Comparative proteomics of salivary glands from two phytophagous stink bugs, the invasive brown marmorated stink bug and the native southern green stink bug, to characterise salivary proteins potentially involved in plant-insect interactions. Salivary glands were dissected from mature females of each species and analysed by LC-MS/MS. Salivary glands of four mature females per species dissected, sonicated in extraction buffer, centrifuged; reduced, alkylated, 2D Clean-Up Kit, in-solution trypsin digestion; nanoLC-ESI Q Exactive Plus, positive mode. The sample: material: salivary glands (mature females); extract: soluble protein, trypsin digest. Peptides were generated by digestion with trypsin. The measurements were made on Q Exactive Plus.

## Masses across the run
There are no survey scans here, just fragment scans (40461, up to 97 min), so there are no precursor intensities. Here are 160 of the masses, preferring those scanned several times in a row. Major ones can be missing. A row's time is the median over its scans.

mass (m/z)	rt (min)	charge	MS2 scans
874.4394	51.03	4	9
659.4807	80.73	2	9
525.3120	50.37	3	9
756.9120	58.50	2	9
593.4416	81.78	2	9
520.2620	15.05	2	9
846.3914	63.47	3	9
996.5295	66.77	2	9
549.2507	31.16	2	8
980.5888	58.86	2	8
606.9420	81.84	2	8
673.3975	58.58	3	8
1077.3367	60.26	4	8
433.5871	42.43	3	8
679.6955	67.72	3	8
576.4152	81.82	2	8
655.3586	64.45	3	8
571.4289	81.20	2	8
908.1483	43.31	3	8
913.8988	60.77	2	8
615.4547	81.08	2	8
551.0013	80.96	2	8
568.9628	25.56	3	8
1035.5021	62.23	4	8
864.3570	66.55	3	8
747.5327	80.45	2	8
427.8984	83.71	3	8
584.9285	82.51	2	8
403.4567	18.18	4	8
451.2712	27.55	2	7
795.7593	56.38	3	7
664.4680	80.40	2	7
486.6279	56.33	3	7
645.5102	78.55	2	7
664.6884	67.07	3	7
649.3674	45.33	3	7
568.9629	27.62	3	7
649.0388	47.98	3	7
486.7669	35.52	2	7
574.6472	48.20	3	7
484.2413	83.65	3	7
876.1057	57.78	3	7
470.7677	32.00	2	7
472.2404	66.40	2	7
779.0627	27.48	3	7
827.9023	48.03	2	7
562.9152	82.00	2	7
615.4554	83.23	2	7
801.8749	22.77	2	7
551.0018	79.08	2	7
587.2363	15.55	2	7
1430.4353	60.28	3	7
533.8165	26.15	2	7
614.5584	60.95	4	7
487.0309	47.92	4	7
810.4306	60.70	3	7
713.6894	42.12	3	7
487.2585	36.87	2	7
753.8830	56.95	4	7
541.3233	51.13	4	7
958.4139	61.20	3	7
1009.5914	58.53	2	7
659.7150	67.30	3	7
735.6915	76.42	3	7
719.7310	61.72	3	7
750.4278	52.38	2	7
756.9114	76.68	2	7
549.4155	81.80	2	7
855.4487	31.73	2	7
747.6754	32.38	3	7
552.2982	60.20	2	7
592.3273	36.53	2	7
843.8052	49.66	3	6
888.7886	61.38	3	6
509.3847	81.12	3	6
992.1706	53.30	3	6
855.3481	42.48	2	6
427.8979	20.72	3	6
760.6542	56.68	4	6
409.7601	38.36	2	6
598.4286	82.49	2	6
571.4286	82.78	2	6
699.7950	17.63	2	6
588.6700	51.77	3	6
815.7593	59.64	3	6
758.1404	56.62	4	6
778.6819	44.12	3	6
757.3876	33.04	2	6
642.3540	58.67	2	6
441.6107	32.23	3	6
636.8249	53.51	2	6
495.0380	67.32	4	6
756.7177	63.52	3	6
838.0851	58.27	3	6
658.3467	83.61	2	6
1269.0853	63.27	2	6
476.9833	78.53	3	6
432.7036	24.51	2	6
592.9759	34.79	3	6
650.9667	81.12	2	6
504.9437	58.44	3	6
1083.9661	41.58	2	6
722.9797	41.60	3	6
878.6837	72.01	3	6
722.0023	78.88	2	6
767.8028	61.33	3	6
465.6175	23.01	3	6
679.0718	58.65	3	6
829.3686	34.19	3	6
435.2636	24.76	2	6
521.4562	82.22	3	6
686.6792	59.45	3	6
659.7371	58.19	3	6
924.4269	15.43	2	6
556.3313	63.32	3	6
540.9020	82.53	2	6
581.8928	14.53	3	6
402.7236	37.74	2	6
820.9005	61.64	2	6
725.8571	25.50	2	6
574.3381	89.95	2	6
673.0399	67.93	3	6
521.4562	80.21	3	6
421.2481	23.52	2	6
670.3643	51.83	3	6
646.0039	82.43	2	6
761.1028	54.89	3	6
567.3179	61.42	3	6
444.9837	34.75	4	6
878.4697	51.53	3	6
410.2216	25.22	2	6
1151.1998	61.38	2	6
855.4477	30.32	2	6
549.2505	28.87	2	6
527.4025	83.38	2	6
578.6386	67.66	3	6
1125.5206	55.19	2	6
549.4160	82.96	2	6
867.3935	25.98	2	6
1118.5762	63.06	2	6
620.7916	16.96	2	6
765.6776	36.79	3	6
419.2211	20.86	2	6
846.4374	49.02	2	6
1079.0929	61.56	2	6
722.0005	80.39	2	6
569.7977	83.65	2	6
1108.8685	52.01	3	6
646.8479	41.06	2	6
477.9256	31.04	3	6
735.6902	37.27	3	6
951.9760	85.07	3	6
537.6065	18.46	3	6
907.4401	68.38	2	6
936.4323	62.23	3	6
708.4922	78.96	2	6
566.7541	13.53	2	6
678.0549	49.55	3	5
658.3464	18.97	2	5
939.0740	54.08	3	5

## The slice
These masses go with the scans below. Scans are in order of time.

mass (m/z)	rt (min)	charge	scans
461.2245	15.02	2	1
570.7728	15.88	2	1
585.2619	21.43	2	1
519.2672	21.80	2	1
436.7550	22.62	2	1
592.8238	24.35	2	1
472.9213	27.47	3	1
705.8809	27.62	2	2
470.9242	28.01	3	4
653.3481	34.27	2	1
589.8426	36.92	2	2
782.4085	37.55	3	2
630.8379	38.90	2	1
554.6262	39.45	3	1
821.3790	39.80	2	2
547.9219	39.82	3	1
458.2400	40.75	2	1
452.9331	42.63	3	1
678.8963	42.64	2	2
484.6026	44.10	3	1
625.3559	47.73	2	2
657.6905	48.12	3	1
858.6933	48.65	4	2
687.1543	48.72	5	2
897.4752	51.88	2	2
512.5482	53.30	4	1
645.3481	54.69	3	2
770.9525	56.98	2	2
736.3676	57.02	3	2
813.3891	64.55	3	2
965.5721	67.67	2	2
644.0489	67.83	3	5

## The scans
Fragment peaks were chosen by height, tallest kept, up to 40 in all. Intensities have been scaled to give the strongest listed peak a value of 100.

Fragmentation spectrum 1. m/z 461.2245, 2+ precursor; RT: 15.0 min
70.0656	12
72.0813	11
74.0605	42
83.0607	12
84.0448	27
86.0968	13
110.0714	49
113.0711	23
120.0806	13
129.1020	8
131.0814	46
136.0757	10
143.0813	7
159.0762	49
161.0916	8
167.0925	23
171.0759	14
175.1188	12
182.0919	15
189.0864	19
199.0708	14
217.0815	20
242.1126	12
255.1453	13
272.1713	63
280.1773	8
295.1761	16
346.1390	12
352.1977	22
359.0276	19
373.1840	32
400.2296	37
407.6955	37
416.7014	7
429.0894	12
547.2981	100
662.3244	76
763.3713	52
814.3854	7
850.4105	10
Plausible peptides:
1. ASTDFQPR (prob. 99%)
Peak annotations: Imm-P at 70.07, Imm-T at 74.06, Imm-Q-NH3 at 84.04, Imm-F at 120.08, a2 at 131.08, b2 at 159.08, int. ST-CO at 161.09, int. ST-H2O at 171.08, y1 at 175.12, int. ST at 189.09, int. TD-H2O at 199.07, int. TD at 217.08, b3-H2O at 242.11, y2-NH3 at 255.15, y2 at 272.17, y6-H2O++ at 373.18, y3 at 400.23, y7-H2O++ at 416.70, y4 at 547.30, y5 at 662.32, y6 at 763.37, y7 at 850.41

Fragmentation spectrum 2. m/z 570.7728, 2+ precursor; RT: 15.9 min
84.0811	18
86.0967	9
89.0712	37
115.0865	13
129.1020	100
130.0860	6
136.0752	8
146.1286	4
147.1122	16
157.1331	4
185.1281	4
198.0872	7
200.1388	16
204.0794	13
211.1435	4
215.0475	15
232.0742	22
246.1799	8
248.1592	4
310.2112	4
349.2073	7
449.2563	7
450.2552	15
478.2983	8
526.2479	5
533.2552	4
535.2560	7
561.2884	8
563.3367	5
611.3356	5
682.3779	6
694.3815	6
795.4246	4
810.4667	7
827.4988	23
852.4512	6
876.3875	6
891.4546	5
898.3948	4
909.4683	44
Plausible peptides:
1. AC[Carbamidomethyl]GGTMITTTK (prob. 99%)
Peak annotations: Imm-K-NH3 at 84.08, Imm-L/I at 86.10, y1-H2O at 129.10, y1-NH3 at 130.09, y1 at 147.11, a2 at 204.08, b2 at 232.07, y2 at 248.16, y3 at 349.21, y4 at 450.26, y10-H2O++ at 526.25, y10++ at 535.26, y5 at 563.34, y6 at 694.38, y7 at 795.42, y8 at 852.45, y9-H2O at 891.45, y9 at 909.47

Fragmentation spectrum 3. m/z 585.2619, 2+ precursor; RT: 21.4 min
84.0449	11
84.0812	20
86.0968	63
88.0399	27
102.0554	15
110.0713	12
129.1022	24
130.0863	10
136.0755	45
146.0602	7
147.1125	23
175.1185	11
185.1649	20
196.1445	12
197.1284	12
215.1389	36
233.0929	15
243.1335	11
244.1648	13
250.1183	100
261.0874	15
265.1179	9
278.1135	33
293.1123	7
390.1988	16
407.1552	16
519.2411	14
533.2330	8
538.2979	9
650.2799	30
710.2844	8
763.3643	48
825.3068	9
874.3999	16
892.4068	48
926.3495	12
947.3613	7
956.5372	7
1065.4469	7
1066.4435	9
Plausible peptides:
1. NYELMENEK (prob. 98%)
Peak annotations: Imm-E-H2O at 84.04, Imm-K-NH3 at 84.08, Imm-L/I at 86.10, Imm-E at 102.06, y1-H2O at 129.10, y1-NH3 at 130.09, Imm-Y at 136.08, y1 at 147.11, int. EL-CO at 215.14, int. EL at 243.13, a2 at 250.12, b2-NH3 at 261.09, int. YE-CO at 265.12, b2 at 278.11, int. YE at 293.11, y3 at 390.20, b3 at 407.16, y4 at 519.24, y5 at 650.28, y6 at 763.36, y7-H2O at 874.40, y7 at 892.41

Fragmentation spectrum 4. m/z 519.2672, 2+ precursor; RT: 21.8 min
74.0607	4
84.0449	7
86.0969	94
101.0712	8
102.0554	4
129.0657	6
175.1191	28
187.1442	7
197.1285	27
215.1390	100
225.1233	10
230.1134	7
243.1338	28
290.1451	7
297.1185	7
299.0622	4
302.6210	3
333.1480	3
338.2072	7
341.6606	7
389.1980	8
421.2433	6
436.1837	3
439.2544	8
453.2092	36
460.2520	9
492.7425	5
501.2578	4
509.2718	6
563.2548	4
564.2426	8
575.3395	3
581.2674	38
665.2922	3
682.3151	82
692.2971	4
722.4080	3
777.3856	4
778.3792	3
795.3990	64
Plausible peptides:
1. EILTQYDR (prob. 99%)
Peak annotations: Imm-T at 74.06, Imm-E-H2O at 84.04, Imm-L/I at 86.10, Imm-Q at 101.07, a1 at 102.06, y1 at 175.12, a2 at 215.14, b2-H2O at 225.12, int. TQ at 230.11, b2 at 243.13, y2 at 290.15, y5-NH3++ at 333.15, b3-H2O at 338.21, y5++ at 341.66, y6-H2O++ at 389.20, y3-NH3 at 436.18, b4-H2O at 439.25, y3 at 453.21, y4-H2O at 563.25, y4-NH3 at 564.24, y4 at 581.27, y5-NH3 at 665.29, y5 at 682.32, y6-H2O at 777.39, y6-NH3 at 778.38, y6 at 795.40

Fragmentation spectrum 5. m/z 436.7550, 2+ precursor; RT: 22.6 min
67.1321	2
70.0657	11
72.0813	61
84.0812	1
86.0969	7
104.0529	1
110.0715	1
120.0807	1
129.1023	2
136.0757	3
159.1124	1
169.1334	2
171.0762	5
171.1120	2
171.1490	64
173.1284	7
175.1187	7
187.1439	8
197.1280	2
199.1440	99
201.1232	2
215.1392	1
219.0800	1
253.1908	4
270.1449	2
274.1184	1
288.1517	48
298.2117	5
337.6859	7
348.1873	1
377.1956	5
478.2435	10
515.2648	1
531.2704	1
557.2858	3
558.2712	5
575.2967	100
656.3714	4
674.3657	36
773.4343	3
Plausible peptides:
1. VVVPTAMR (prob. 99%)
Peak annotations: Imm-P at 70.07, Imm-V at 72.08, Imm-M at 104.05, int. VP-CO at 169.13, a2 at 171.15, y1 at 175.12, int. VP at 197.13, b2 at 199.14, int. PTA at 270.14, y5++ at 288.15, b3 at 298.21, y6++ at 337.69, y3 at 377.20, y4 at 478.24, y5-H2O at 557.29, y5-NH3 at 558.27, y5 at 575.30, y6 at 674.37, y7 at 773.43

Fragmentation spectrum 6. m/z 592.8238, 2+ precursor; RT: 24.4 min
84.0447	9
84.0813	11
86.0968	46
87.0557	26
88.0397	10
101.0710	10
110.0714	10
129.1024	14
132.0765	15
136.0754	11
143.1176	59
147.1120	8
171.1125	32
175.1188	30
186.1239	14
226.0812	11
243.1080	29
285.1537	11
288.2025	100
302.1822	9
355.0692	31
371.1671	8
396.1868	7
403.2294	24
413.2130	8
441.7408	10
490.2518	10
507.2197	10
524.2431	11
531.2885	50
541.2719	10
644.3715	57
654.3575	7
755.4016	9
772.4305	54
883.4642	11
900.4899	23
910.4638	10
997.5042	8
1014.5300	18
Plausible peptides:
1. GLNQQIQDIR (prob. 99%)
Peak annotations: Imm-Q-NH3 at 84.04, Imm-L/I at 86.10, Imm-N at 87.06, Imm-D at 88.04, Imm-Q at 101.07, a2 at 143.12, b2 at 171.11, y1 at 175.12, int. NQ at 243.11, b3 at 285.15, y2 at 288.20, int. NQQ at 371.17, b4-NH3 at 396.19, y3 at 403.23, b4 at 413.21, y7-H2O++ at 441.74, b5-NH3 at 524.24, y4 at 531.29, b5 at 541.27, y5 at 644.37, b6 at 654.36, y6-NH3 at 755.40, y6 at 772.43, y7-NH3 at 883.46, y7 at 900.49, y8-NH3 at 997.50, y8 at 1014.53

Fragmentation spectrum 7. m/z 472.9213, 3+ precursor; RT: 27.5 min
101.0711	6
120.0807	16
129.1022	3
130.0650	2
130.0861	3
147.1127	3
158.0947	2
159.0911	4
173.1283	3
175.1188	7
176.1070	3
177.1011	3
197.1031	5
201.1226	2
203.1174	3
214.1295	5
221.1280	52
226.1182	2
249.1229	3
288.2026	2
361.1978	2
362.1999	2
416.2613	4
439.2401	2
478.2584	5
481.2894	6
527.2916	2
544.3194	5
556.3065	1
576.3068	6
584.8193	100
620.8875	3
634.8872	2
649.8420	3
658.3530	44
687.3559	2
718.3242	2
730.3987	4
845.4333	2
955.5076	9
Plausible peptides:
1. TFGRPQWQQLR (prob. 99%)
Peak annotations: Imm-Q at 101.07, Imm-F at 120.08, y1-NH3 at 158.09, Imm-W at 159.09, y1 at 175.12, int. GR at 214.13, a2 at 221.13, int. PQ at 226.12, b2 at 249.12, y2 at 288.20, int. FGR at 361.20, y3 at 416.26, y10+++ at 439.24, y7++ at 478.26, y4-NH3 at 527.29, y4 at 544.32, y8++ at 556.31, y9-NH3++ at 576.31, y9++ at 584.82, y10-NH3++ at 649.84, y10++ at 658.35, b6 at 687.36, y5 at 730.40, y7 at 955.51

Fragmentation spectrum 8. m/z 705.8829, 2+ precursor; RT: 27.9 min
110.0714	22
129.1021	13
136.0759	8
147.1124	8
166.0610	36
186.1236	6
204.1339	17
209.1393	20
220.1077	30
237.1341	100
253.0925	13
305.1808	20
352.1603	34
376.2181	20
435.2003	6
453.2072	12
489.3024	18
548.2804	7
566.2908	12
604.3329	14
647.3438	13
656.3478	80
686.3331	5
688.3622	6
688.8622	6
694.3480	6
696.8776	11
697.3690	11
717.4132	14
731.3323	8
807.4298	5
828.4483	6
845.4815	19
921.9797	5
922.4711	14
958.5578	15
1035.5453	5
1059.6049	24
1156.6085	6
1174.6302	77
Plausible peptides:
1. VHDTIQLDIATGK (prob. 99%)
Peak annotations: Imm-H at 110.07, y1-H2O at 129.10, y1 at 147.11, y2-H2O at 186.12, y2 at 204.13, a2 at 209.14, b2 at 237.13, int. HD at 253.09, y3 at 305.18, b3 at 352.16, y4 at 376.22, b4-H2O at 435.20, b4 at 453.21, y5 at 489.30, b5-H2O at 548.28, b5 at 566.29, y6 at 604.33, y12-H2O++ at 647.34, y12++ at 656.35, b6 at 694.35, precursor-H2O++ at 696.88, precursor-NH3++ at 697.37, y7 at 717.41, b7 at 807.43, y8-NH3 at 828.45, y8 at 845.48, b8 at 922.47, y9 at 958.56, b9 at 1035.55, y10 at 1059.60, y11-H2O at 1156.61, y11 at 1174.63

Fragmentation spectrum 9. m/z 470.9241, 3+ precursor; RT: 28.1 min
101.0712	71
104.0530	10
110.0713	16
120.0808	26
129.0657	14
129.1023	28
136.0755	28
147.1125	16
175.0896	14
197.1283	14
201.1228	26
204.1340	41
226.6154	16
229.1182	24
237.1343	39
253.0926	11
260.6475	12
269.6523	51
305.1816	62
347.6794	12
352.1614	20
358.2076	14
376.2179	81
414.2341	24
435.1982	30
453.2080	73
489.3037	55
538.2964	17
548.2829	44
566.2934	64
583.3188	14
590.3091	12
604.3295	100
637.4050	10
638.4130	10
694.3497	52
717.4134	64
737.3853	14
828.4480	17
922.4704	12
Same neutral mass as scan 8, in a different charge state and at about the same time. Recurring here: scan 8's b8, y1, y2, y3, y4, y5, y6 and y7.
Plausible peptides:
1. VHDTIQLDIATGK (prob. 99%)
Peak annotations: Imm-Q at 101.07, Imm-H at 110.07, y1-H2O at 129.10, y1 at 147.11, int. LD-CO at 201.12, y2 at 204.13, int. LD at 229.12, b2 at 237.13, int. HD at 253.09, y3 at 305.18, b6++ at 347.68, b3 at 352.16, y4-H2O at 358.21, y4 at 376.22, y8-H2O++ at 414.23, b4-H2O at 435.20, b4 at 453.21, y5 at 489.30, a5 at 538.30, b5-H2O at 548.28, b5 at 566.29, y6 at 604.33, b6 at 694.35, y7 at 717.41, y8-NH3 at 828.45, b8 at 922.47

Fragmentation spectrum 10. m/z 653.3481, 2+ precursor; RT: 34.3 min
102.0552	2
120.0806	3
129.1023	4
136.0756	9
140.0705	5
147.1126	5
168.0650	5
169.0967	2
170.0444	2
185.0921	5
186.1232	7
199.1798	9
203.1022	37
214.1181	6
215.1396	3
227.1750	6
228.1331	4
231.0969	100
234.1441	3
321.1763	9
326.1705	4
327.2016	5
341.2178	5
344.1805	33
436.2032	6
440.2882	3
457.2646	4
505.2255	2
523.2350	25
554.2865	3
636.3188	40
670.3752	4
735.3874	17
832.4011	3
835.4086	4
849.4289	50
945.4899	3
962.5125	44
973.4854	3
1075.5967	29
Plausible peptides: none found

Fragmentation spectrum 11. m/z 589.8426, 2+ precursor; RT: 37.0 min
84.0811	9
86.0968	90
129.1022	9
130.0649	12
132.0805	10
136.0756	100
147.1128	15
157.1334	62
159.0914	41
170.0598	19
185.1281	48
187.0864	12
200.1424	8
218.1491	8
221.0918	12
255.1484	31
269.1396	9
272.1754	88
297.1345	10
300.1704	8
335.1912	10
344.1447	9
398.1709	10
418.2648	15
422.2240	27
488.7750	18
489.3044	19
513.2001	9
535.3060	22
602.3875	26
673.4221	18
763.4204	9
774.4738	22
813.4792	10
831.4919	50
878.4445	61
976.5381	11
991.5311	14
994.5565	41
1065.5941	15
Plausible peptides:
1. LAYGTALASIAK (prob. 99%)
Peak annotations: Imm-K-NH3 at 84.08, Imm-L/I at 86.10, y1-H2O at 129.10, Imm-Y at 136.08, y1 at 147.11, a2 at 157.13, b2 at 185.13, y2 at 218.15, int. YG at 221.09, y4 at 418.26, y10-H2O++ at 488.78, y5 at 489.30, y6 at 602.39, y7 at 673.42, y8 at 774.47, y9-H2O at 813.48, y9 at 831.49, y10-H2O at 976.54, y10 at 994.56, y11 at 1065.59

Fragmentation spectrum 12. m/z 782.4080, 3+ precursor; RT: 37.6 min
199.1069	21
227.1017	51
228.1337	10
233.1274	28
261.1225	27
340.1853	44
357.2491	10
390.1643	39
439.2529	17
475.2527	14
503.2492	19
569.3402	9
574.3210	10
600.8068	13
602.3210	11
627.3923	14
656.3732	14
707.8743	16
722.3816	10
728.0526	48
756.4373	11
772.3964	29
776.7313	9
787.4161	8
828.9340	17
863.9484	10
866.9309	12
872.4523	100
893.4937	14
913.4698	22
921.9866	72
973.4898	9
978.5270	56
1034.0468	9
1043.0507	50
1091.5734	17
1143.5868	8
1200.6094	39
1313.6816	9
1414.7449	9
Plausible peptides:
1. INGNIVTIGTFYHPDLAQNQK via the M+2 peak (prob. 40%)
Peak annotations: b2 at 228.13, y15++ at 866.93, y8 at 913.47

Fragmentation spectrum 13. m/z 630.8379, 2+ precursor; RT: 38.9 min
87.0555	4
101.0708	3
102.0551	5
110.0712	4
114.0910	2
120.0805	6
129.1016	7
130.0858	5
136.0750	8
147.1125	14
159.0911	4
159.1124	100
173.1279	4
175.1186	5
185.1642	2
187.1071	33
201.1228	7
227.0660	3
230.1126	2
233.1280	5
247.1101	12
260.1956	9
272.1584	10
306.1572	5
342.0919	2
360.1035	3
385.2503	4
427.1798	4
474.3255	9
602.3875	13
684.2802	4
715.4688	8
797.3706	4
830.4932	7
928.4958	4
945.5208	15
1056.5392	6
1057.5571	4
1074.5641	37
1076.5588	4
Plausible peptides:
1. SVEDDIQTIIK (prob. 99%)
Peak annotations: Imm-Q at 101.07, Imm-E at 102.06, y1-H2O at 129.10, y1-NH3 at 130.09, y1 at 147.11, a2 at 159.11, b2 at 187.11, int. QT at 230.11, y2 at 260.20, int. EDD-H2O at 342.09, int. EDD at 360.10, y4 at 474.33, y5 at 602.39, y6 at 715.47, y7 at 830.49, y8-NH3 at 928.50, y8 at 945.52, y9 at 1074.56

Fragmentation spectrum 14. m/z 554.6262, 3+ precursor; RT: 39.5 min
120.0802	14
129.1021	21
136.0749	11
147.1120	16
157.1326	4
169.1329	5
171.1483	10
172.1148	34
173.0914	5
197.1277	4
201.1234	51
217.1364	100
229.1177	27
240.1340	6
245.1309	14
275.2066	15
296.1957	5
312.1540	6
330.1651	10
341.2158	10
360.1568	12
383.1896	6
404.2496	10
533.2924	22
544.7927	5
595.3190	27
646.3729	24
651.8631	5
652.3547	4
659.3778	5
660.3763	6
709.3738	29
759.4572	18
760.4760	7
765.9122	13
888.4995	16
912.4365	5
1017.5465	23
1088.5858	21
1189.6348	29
Plausible peptides:
1. MLDITAEELLEEKK (prob. 99%)
Peak annotations: y1-H2O at 129.10, y1 at 147.11, int. TA at 173.09, int. LD-CO at 201.12, a2 at 217.14, int. LD at 229.12, b2 at 245.13, y2 at 275.21, int. DIT-H2O at 312.15, int. DIT at 330.17, b3 at 360.16, y3 at 404.25, y4 at 533.29, y9++ at 544.79, y10++ at 595.32, y5 at 646.37, y11++ at 651.86, y12++ at 709.37, y6 at 759.46, y13++ at 765.91, y7 at 888.50, y8 at 1017.55, y9 at 1088.59, y10 at 1189.63

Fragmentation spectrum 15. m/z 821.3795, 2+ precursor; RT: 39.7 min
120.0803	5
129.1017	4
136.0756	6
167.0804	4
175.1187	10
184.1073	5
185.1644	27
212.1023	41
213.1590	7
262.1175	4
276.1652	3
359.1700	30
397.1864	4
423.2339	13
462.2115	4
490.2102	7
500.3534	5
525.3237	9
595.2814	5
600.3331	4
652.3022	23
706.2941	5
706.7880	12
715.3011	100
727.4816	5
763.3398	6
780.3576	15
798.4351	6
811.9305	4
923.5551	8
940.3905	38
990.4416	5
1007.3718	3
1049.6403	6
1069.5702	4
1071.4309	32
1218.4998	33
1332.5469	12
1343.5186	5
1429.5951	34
Plausible peptides:
1. VIPNFMC[Carbamidomethyl]QGGDFTR (prob. 99%)
Peak annotations: Imm-F at 120.08, y1 at 175.12, int. PN-CO at 184.11, a2 at 185.16, int. PN at 212.10, b2 at 213.16, int. NF at 262.12, y2 at 276.17, int. PNF at 359.17, y3 at 423.23, int. PNFM at 490.21, y5 at 595.28, y6 at 652.30, y12-H2O++ at 706.29, y12-NH3++ at 706.79, y12++ at 715.30, y7-NH3 at 763.34, y7 at 780.36, y8 at 940.39, b8 at 990.44, y9 at 1071.43, y10 at 1218.50, y11 at 1332.55, y12 at 1429.60

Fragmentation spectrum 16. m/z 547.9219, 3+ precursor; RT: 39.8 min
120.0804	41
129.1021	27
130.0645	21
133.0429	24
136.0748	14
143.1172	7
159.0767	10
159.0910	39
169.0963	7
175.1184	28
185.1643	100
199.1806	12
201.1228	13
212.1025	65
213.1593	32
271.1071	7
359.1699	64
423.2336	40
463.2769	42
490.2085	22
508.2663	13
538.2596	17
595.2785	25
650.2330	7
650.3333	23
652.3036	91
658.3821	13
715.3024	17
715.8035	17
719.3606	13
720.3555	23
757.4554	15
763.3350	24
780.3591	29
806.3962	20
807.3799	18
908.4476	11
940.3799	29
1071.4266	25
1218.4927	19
The same neutral mass as scan 15, in a different charge state and at about the same time. Recurring here: that scan's y3, y5, y6, y7, y8, y9, y10 and y12++.
Plausible peptides:
1. VIPNFMC[Carbamidomethyl]QGGDFTR (prob. 99%)
Peak annotations: Imm-F at 120.08, Imm-C(cam) at 133.04, y1 at 175.12, a2 at 185.16, int. PN at 212.10, b2 at 213.16, int. PNF at 359.17, y3 at 423.23, int. PNFM at 490.21, y4 at 538.26, y5 at 595.28, y6 at 652.30, y12++ at 715.30, y12++ 13C at 715.80, y7-NH3 at 763.34, y7 at 780.36, y8 at 940.38, y9 at 1071.43, y10 at 1218.49

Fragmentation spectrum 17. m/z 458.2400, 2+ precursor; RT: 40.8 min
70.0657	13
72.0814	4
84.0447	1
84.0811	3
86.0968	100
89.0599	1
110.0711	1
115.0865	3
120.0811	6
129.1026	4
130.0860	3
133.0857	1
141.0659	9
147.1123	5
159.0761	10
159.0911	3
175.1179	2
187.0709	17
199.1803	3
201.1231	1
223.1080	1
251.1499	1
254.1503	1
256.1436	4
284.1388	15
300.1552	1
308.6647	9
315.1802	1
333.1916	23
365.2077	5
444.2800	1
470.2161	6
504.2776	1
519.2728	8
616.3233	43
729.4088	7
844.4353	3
Plausible peptides:
1. ADLPWWK (prob. 99%)
Peak annotations: Imm-P at 70.07, Imm-K-NH3 at 84.08, Imm-L/I at 86.10, y1-H2O at 129.10, y1-NH3 at 130.09, y1 at 147.11, a2 at 159.08, Imm-W at 159.09, b2 at 187.07, int. PW-CO at 256.14, int. PW at 284.14, b3 at 300.16, y4++ at 308.66, y2-H2O at 315.18, y2 at 333.19, y5++ at 365.21, int. PWW at 470.22, y3 at 519.27, y4 at 616.32, y5 at 729.41, y6 at 844.44

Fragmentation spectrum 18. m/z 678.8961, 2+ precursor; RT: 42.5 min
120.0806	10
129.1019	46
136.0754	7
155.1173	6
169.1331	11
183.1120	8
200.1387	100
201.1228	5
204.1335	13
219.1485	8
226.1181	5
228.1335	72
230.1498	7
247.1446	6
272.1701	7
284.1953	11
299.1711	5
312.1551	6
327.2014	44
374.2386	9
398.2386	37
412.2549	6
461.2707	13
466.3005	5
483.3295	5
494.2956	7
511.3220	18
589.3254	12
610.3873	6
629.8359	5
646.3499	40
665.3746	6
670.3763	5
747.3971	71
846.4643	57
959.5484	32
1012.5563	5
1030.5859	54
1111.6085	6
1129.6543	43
Plausible peptides:
1. NIVAIVTGGASGLGK (prob. 99%)
Peak annotations: y1-H2O at 129.10, int. VT-H2O at 183.11, a2 at 200.14, int. VT at 201.12, y2 at 204.13, b2 at 228.13, int. IVA at 284.20, b3 at 327.20, y4 at 374.24, b4 at 398.24, y5 at 461.27, a5 at 483.33, b5-NH3 at 494.30, b5 at 511.32, y7 at 589.33, b6 at 610.39, y8 at 646.35, precursor-NH3++ at 670.38, y9 at 747.40, y10 at 846.46, y11 at 959.55, y12 at 1030.59, y13 at 1129.65

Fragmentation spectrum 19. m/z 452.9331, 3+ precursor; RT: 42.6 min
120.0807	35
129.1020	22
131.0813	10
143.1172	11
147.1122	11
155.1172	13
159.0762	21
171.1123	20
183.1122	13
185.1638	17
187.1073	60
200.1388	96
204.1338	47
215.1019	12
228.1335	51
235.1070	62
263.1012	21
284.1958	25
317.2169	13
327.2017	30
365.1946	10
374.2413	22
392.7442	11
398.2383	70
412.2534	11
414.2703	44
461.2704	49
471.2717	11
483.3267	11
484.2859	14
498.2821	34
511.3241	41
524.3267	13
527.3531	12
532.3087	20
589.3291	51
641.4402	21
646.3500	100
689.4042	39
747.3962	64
The same neutral mass as scan 18, at another charge and at about the same time. The peaks in common include that scan's b4, b5, y2, y4, y5, y7, y8 and y9.
Plausible peptides:
1. NIVAIVTGGASGLGK (prob. 99%)
Peak annotations: y1-H2O at 129.10, int. TG-CO at 131.08, int. VA-CO at 143.12, y1 at 147.11, int. TG at 159.08, int. VA at 171.11, y2-NH3 at 187.11, a2 at 200.14, y2 at 204.13, b2 at 228.13, int. IVA at 284.20, y3 at 317.22, b3 at 327.20, y9-H2O++ at 365.19, y4 at 374.24, b4 at 398.24, y5 at 461.27, y11-H2O++ at 471.27, a5 at 483.33, b5 at 511.32, y6 at 532.31, y7 at 589.33, y8 at 646.35, y9 at 747.40

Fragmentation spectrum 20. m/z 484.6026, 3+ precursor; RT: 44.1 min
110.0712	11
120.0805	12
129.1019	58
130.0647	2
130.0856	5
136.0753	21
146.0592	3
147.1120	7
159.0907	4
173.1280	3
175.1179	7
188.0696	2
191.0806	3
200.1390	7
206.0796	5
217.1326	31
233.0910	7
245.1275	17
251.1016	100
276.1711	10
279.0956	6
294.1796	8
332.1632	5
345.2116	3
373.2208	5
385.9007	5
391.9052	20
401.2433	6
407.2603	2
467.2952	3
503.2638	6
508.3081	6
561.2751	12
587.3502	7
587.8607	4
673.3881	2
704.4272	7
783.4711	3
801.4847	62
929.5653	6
Plausible peptides:
1. DYPFKPPTVLFK (prob. 98%)
Peak annotations: Imm-F at 120.08, y1-H2O at 129.10, y1-NH3 at 130.09, Imm-Y at 136.08, y1 at 147.11, int. PF-CO at 217.13, int. PF at 245.13, a2 at 251.10, b2 at 279.10, y2 at 294.18, int. PFK at 373.22, y10+++ at 391.91, y7++ at 401.24, y3 at 407.26, int. PPTVL at 508.31, y10++ at 587.35, y6 at 704.43, y7-H2O at 783.47, y7 at 801.48, y8 at 929.57

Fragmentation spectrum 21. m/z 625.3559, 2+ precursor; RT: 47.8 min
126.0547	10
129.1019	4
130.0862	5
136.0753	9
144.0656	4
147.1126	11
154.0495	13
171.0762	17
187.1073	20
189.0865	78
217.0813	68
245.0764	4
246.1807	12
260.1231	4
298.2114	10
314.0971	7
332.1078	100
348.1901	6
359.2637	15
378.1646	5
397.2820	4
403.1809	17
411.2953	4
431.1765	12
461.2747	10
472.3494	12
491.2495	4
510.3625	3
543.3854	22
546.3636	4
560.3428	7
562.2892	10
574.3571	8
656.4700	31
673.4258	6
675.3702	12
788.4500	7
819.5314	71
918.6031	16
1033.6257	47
Plausible peptides:
1. SEDVYLALLVK (prob. 99%)
Peak annotations: y1-H2O at 129.10, y1-NH3 at 130.09, Imm-Y at 136.08, y1 at 147.11, a2 at 189.09, b2 at 217.08, int. ED at 245.08, y2 at 246.18, int. LAL at 298.21, b3-H2O at 314.10, b3 at 332.11, int. YLA at 348.19, y3 at 359.26, int. DVY at 378.16, int. ALLV at 397.28, a4 at 403.18, int. LALL at 411.30, b4 at 431.18, int. YLAL at 461.27, y4 at 472.35, int. DVYL at 491.25, y5 at 543.39, y6 at 656.47, y7 at 819.53, y8 at 918.60, y9 at 1033.63

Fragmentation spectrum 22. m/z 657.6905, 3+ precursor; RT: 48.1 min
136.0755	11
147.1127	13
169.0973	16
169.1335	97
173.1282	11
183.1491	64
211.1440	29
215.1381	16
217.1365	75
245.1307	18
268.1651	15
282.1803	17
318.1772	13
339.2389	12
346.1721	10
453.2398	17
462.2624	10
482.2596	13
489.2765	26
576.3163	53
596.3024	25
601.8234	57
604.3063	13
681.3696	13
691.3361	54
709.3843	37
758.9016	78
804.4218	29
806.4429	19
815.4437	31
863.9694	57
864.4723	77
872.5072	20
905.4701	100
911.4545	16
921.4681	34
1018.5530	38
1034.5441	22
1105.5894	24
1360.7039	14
Plausible peptides:
1. LMPLGVDNLITLSDEGRK (prob. 99%)
Peak annotations: y1 at 147.11, int. PL-CO at 183.15, int. PL at 211.14, int. IT at 215.14, a2 at 217.14, b2 at 245.13, int. PLG at 268.17, y6++ at 346.17, y8++ at 453.24, int. PLGVD at 482.26, y4 at 489.28, y16+++ at 576.32, int. PLGVDN at 596.30, y5 at 604.31, y6 at 691.34, y14++ at 758.90, y7 at 804.42, y15-H2O++ at 806.44, y15++ at 815.44, y16++ at 863.97, y16++ 13C at 864.47, y8 at 905.47, y9 at 1018.55, y12 at 1360.70

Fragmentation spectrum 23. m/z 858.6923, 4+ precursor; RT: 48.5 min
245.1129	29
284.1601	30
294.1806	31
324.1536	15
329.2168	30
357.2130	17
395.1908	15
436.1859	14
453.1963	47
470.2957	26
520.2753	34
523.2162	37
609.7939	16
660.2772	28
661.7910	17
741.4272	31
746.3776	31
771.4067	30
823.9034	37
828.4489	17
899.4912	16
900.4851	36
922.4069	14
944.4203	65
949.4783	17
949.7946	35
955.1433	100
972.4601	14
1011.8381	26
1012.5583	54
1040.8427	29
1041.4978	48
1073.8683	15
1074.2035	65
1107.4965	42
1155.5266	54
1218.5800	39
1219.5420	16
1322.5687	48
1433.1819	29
Plausible peptides:
1. LVVSGLPPHLRPEDFEPLLSQYGQVHSC[Carbamidomethyl]EK (prob. 90%)
Peak annotations: int. VSGL at 357.21, y3 at 436.19, y4 at 523.22, y5 at 660.28, y11++ at 661.79, y8 at 944.42, y24+++ at 955.14, y26+++ at 1011.84, y27+++ at 1040.84, y28+++ at 1073.87, y9 at 1107.50, y11 at 1322.57

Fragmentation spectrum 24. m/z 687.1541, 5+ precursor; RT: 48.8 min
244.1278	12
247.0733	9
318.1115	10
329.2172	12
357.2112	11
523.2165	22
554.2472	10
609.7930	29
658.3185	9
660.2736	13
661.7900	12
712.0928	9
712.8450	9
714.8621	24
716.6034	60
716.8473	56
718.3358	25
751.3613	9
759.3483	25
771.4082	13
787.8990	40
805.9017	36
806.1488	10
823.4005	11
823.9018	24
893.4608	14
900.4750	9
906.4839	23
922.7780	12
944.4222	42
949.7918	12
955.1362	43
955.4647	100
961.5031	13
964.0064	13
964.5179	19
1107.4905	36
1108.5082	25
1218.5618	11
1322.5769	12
The same neutral mass as scan 23, in a different charge state and at about the same time. The peaks in common include scan 23's y4, y5, y8, y9, y11, y11++ and y24+++.
Plausible peptides:
1. LVVSGLPPHLRPEDFEPLLSQYGQVHSC[Carbamidomethyl]EK (prob. 90%)
Peak annotations: int. VSG at 244.13, int. VSGL at 357.21, y4 at 523.22, y9++ at 554.25, y5 at 660.27, y11++ at 661.79, y12++ at 718.34, y6 at 759.35, y14++ at 823.40, y23+++ at 922.78, y8 at 944.42, y24+++ at 955.14, y24+++ 13C at 955.46, y9 at 1107.49, y11 at 1322.58

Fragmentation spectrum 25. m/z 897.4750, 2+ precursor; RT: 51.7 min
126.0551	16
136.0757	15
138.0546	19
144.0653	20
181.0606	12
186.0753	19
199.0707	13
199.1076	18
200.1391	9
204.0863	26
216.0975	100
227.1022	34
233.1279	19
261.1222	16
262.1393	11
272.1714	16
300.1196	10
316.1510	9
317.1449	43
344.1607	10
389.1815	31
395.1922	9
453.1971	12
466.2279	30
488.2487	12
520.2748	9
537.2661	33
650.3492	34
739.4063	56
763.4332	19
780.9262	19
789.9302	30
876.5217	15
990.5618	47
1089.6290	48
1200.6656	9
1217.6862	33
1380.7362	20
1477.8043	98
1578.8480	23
Plausible peptides:
1. SQTPYQVNLLLAGFDK (prob. 99%)
Peak annotations: Imm-Y at 136.08, b2-NH3 at 199.07, int. TP at 199.11, b2 at 216.10, int. PY-CO at 233.13, int. PY at 261.12, y2 at 262.14, b3-NH3 at 300.12, b3 at 317.14, int. PYQ at 389.18, y4 at 466.23, int. PYQV at 488.25, y5 at 537.27, y6 at 650.35, y13++ at 739.41, y7 at 763.43, y14-H2O++ at 780.93, y14++ at 789.93, y8 at 876.52, y9 at 990.56, y10 at 1089.63, y11-NH3 at 1200.67, y11 at 1217.69, y13 at 1477.80, y14 at 1578.85

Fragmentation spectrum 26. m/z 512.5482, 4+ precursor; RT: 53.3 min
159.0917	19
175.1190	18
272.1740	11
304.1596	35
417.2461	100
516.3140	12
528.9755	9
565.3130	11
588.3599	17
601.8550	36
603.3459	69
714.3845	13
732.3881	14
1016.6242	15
Plausible peptides:
1. LNTHVKPLIWIESVIER (prob. 99%)
Peak annotations: Imm-W at 159.09, y1 at 175.12, y2 at 304.16, y3 at 417.25, y4 at 516.31, b5 at 565.31, b10++ at 601.86, y5 at 603.35, y6-H2O at 714.38, y6 at 732.39, b9 at 1016.62

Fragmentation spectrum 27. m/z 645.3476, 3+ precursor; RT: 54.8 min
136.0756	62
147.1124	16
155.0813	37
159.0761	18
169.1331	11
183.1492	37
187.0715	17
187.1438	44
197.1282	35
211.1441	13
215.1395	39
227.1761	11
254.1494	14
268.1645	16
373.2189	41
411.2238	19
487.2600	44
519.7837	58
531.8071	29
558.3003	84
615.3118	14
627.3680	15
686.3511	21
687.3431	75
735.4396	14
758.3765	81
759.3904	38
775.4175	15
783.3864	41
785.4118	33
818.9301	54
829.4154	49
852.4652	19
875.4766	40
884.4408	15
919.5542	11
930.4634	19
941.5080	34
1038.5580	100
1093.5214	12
Plausible peptides:
1. LTAIDLLTYTAAEANPTR (prob. 99%)
Peak annotations: Imm-Y at 136.08, a2 at 187.14, b2-H2O at 197.13, b2 at 215.14, int. LL at 227.18, b3-H2O at 268.16, y3 at 373.22, y4 at 487.26, y5 at 558.30, b6 at 627.37, y6 at 687.34, y7 at 758.38, y14-H2O++ at 759.39, y8 at 829.42, y9 at 930.46, y10 at 1093.52

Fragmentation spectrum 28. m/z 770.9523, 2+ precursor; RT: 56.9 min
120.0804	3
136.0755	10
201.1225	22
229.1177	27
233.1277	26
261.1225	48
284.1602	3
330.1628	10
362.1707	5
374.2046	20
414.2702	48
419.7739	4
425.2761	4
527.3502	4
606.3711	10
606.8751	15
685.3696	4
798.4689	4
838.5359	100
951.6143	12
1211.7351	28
Plausible peptides:
1. DLTPYLPTIIPGLK (prob. 90%)
Peak annotations: Imm-Y at 136.08, a2 at 201.12, b2 at 229.12, int. PY-CO at 233.13, int. PY at 261.12, b3 at 330.16, int. TPY at 362.17, int. PYL at 374.20, y4 at 414.27, y8++ at 419.77, int. LPTI at 425.28, y5 at 527.35, y11++ at 606.37, y11++ 13C at 606.88, y8 at 838.54, y9 at 951.61, y11 at 1211.74

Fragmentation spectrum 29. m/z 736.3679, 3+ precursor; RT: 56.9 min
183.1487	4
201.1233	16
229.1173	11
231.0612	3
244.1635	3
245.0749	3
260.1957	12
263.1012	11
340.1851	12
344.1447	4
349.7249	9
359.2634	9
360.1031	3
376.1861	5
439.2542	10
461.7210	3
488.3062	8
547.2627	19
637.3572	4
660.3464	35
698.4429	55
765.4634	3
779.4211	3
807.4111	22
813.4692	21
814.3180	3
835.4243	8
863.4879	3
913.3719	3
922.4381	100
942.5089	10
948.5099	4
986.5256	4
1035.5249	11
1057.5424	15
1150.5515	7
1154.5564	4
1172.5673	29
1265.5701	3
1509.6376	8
Plausible peptides:
1. NRFELFDIDDEDPLEVLK (prob. 99%)
Peak annotations: int. DI-CO at 201.12, int. DI at 229.12, int. DD at 231.06, int. DE at 245.07, y2 at 260.20, int. FD at 263.10, int. PLE at 340.19, int. DID at 344.14, y6++ at 349.72, y3 at 359.26, int. DDE at 360.10, int. LFD at 376.19, int. PLEV at 439.25, b7++ at 461.72, y4 at 488.31, b4 at 547.26, b5 at 660.35, y6 at 698.44, a6 at 779.42, b6 at 807.41, y7 at 813.47, b7 at 922.44, y8 at 942.51, b8 at 1035.52, y9 at 1057.54, b9 at 1150.55, y10-H2O at 1154.56, y10 at 1172.57, b10 at 1265.57, b12 at 1509.64

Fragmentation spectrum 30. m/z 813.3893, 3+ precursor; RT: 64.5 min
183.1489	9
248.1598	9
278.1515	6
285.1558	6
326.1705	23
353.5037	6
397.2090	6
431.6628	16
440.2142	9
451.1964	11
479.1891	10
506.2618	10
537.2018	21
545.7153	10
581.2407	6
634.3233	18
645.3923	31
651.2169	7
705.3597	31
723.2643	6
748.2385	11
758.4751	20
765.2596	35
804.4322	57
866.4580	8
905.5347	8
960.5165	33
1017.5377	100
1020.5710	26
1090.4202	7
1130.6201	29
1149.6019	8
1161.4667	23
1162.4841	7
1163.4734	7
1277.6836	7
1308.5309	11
Plausible peptides:
1. TC[Carbamidomethyl]SGNMNPIDAFIGGVVAQEVMK (prob. 99%)
Peak annotations: y2 at 278.15, int. PID at 326.17, int. PIDA at 397.21, int. NPID at 440.21, y4 at 506.26, y5 at 634.32, b6 at 651.22, y6 at 705.36, b7-NH3 at 748.24, b7 at 765.26, y7 at 804.43, y9 at 960.52, y10 at 1017.54, b10 at 1090.42, y11 at 1130.62, b11 at 1161.47, y12 at 1277.68, b12 at 1308.53

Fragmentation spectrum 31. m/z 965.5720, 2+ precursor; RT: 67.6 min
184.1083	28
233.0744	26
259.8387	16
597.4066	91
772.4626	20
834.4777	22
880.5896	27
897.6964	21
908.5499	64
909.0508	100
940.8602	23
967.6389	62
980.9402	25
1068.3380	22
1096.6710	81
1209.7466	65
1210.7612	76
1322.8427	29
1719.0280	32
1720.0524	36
Plausible peptides: unassigned

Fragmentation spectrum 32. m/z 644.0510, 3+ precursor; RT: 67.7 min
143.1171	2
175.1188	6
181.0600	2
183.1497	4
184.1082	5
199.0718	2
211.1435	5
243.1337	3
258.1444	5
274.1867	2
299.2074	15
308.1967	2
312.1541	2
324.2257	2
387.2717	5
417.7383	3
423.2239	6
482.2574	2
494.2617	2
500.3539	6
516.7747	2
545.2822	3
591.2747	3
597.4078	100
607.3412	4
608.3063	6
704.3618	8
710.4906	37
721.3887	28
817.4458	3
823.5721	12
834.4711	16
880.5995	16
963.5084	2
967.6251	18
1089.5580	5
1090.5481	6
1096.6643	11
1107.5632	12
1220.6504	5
Plausible peptides: not identified

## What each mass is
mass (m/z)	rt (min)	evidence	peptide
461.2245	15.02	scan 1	ASTDFQPR
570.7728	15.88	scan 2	AC[Carbamidomethyl]GGTMITTTK
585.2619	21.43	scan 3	NYELMENEK
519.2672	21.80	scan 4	EILTQYDR
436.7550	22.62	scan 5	VVVPTAMR
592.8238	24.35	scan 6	GLNQQIQDIR
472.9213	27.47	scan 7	TFGRPQWQQLR
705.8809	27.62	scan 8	VHDTIQLDIATGK
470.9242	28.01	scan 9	VHDTIQLDIATGK
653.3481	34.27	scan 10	unknown
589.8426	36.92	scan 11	LAYGTALASIAK
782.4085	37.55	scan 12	INGNIVTIGTFYHPDLAQNQK via the M+2 peak (only a guess)
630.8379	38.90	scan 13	SVEDDIQTIIK
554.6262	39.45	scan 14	MLDITAEELLEEKK
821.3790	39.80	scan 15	VIPNFMC[Carbamidomethyl]QGGDFTR
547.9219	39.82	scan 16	VIPNFMC[Carbamidomethyl]QGGDFTR
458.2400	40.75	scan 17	ADLPWWK
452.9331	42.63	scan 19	NIVAIVTGGASGLGK
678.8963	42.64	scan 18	NIVAIVTGGASGLGK
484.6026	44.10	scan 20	DYPFKPPTVLFK
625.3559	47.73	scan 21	SEDVYLALLVK
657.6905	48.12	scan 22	LMPLGVDNLITLSDEGRK
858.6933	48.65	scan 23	LVVSGLPPHLRPEDFEPLLSQYGQVHSC[Carbamidomethyl]EK
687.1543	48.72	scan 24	LVVSGLPPHLRPEDFEPLLSQYGQVHSC[Carbamidomethyl]EK
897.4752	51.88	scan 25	SQTPYQVNLLLAGFDK
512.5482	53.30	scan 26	LNTHVKPLIWIESVIER
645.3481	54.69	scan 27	LTAIDLLTYTAAEANPTR
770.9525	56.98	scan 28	DLTPYLPTIIPGLK
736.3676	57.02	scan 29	NRFELFDIDDEDPLEVLK
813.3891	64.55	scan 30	TC[Carbamidomethyl]SGNMNPIDAFIGGVVAQEVMK
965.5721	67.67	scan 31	unknown
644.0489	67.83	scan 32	unknown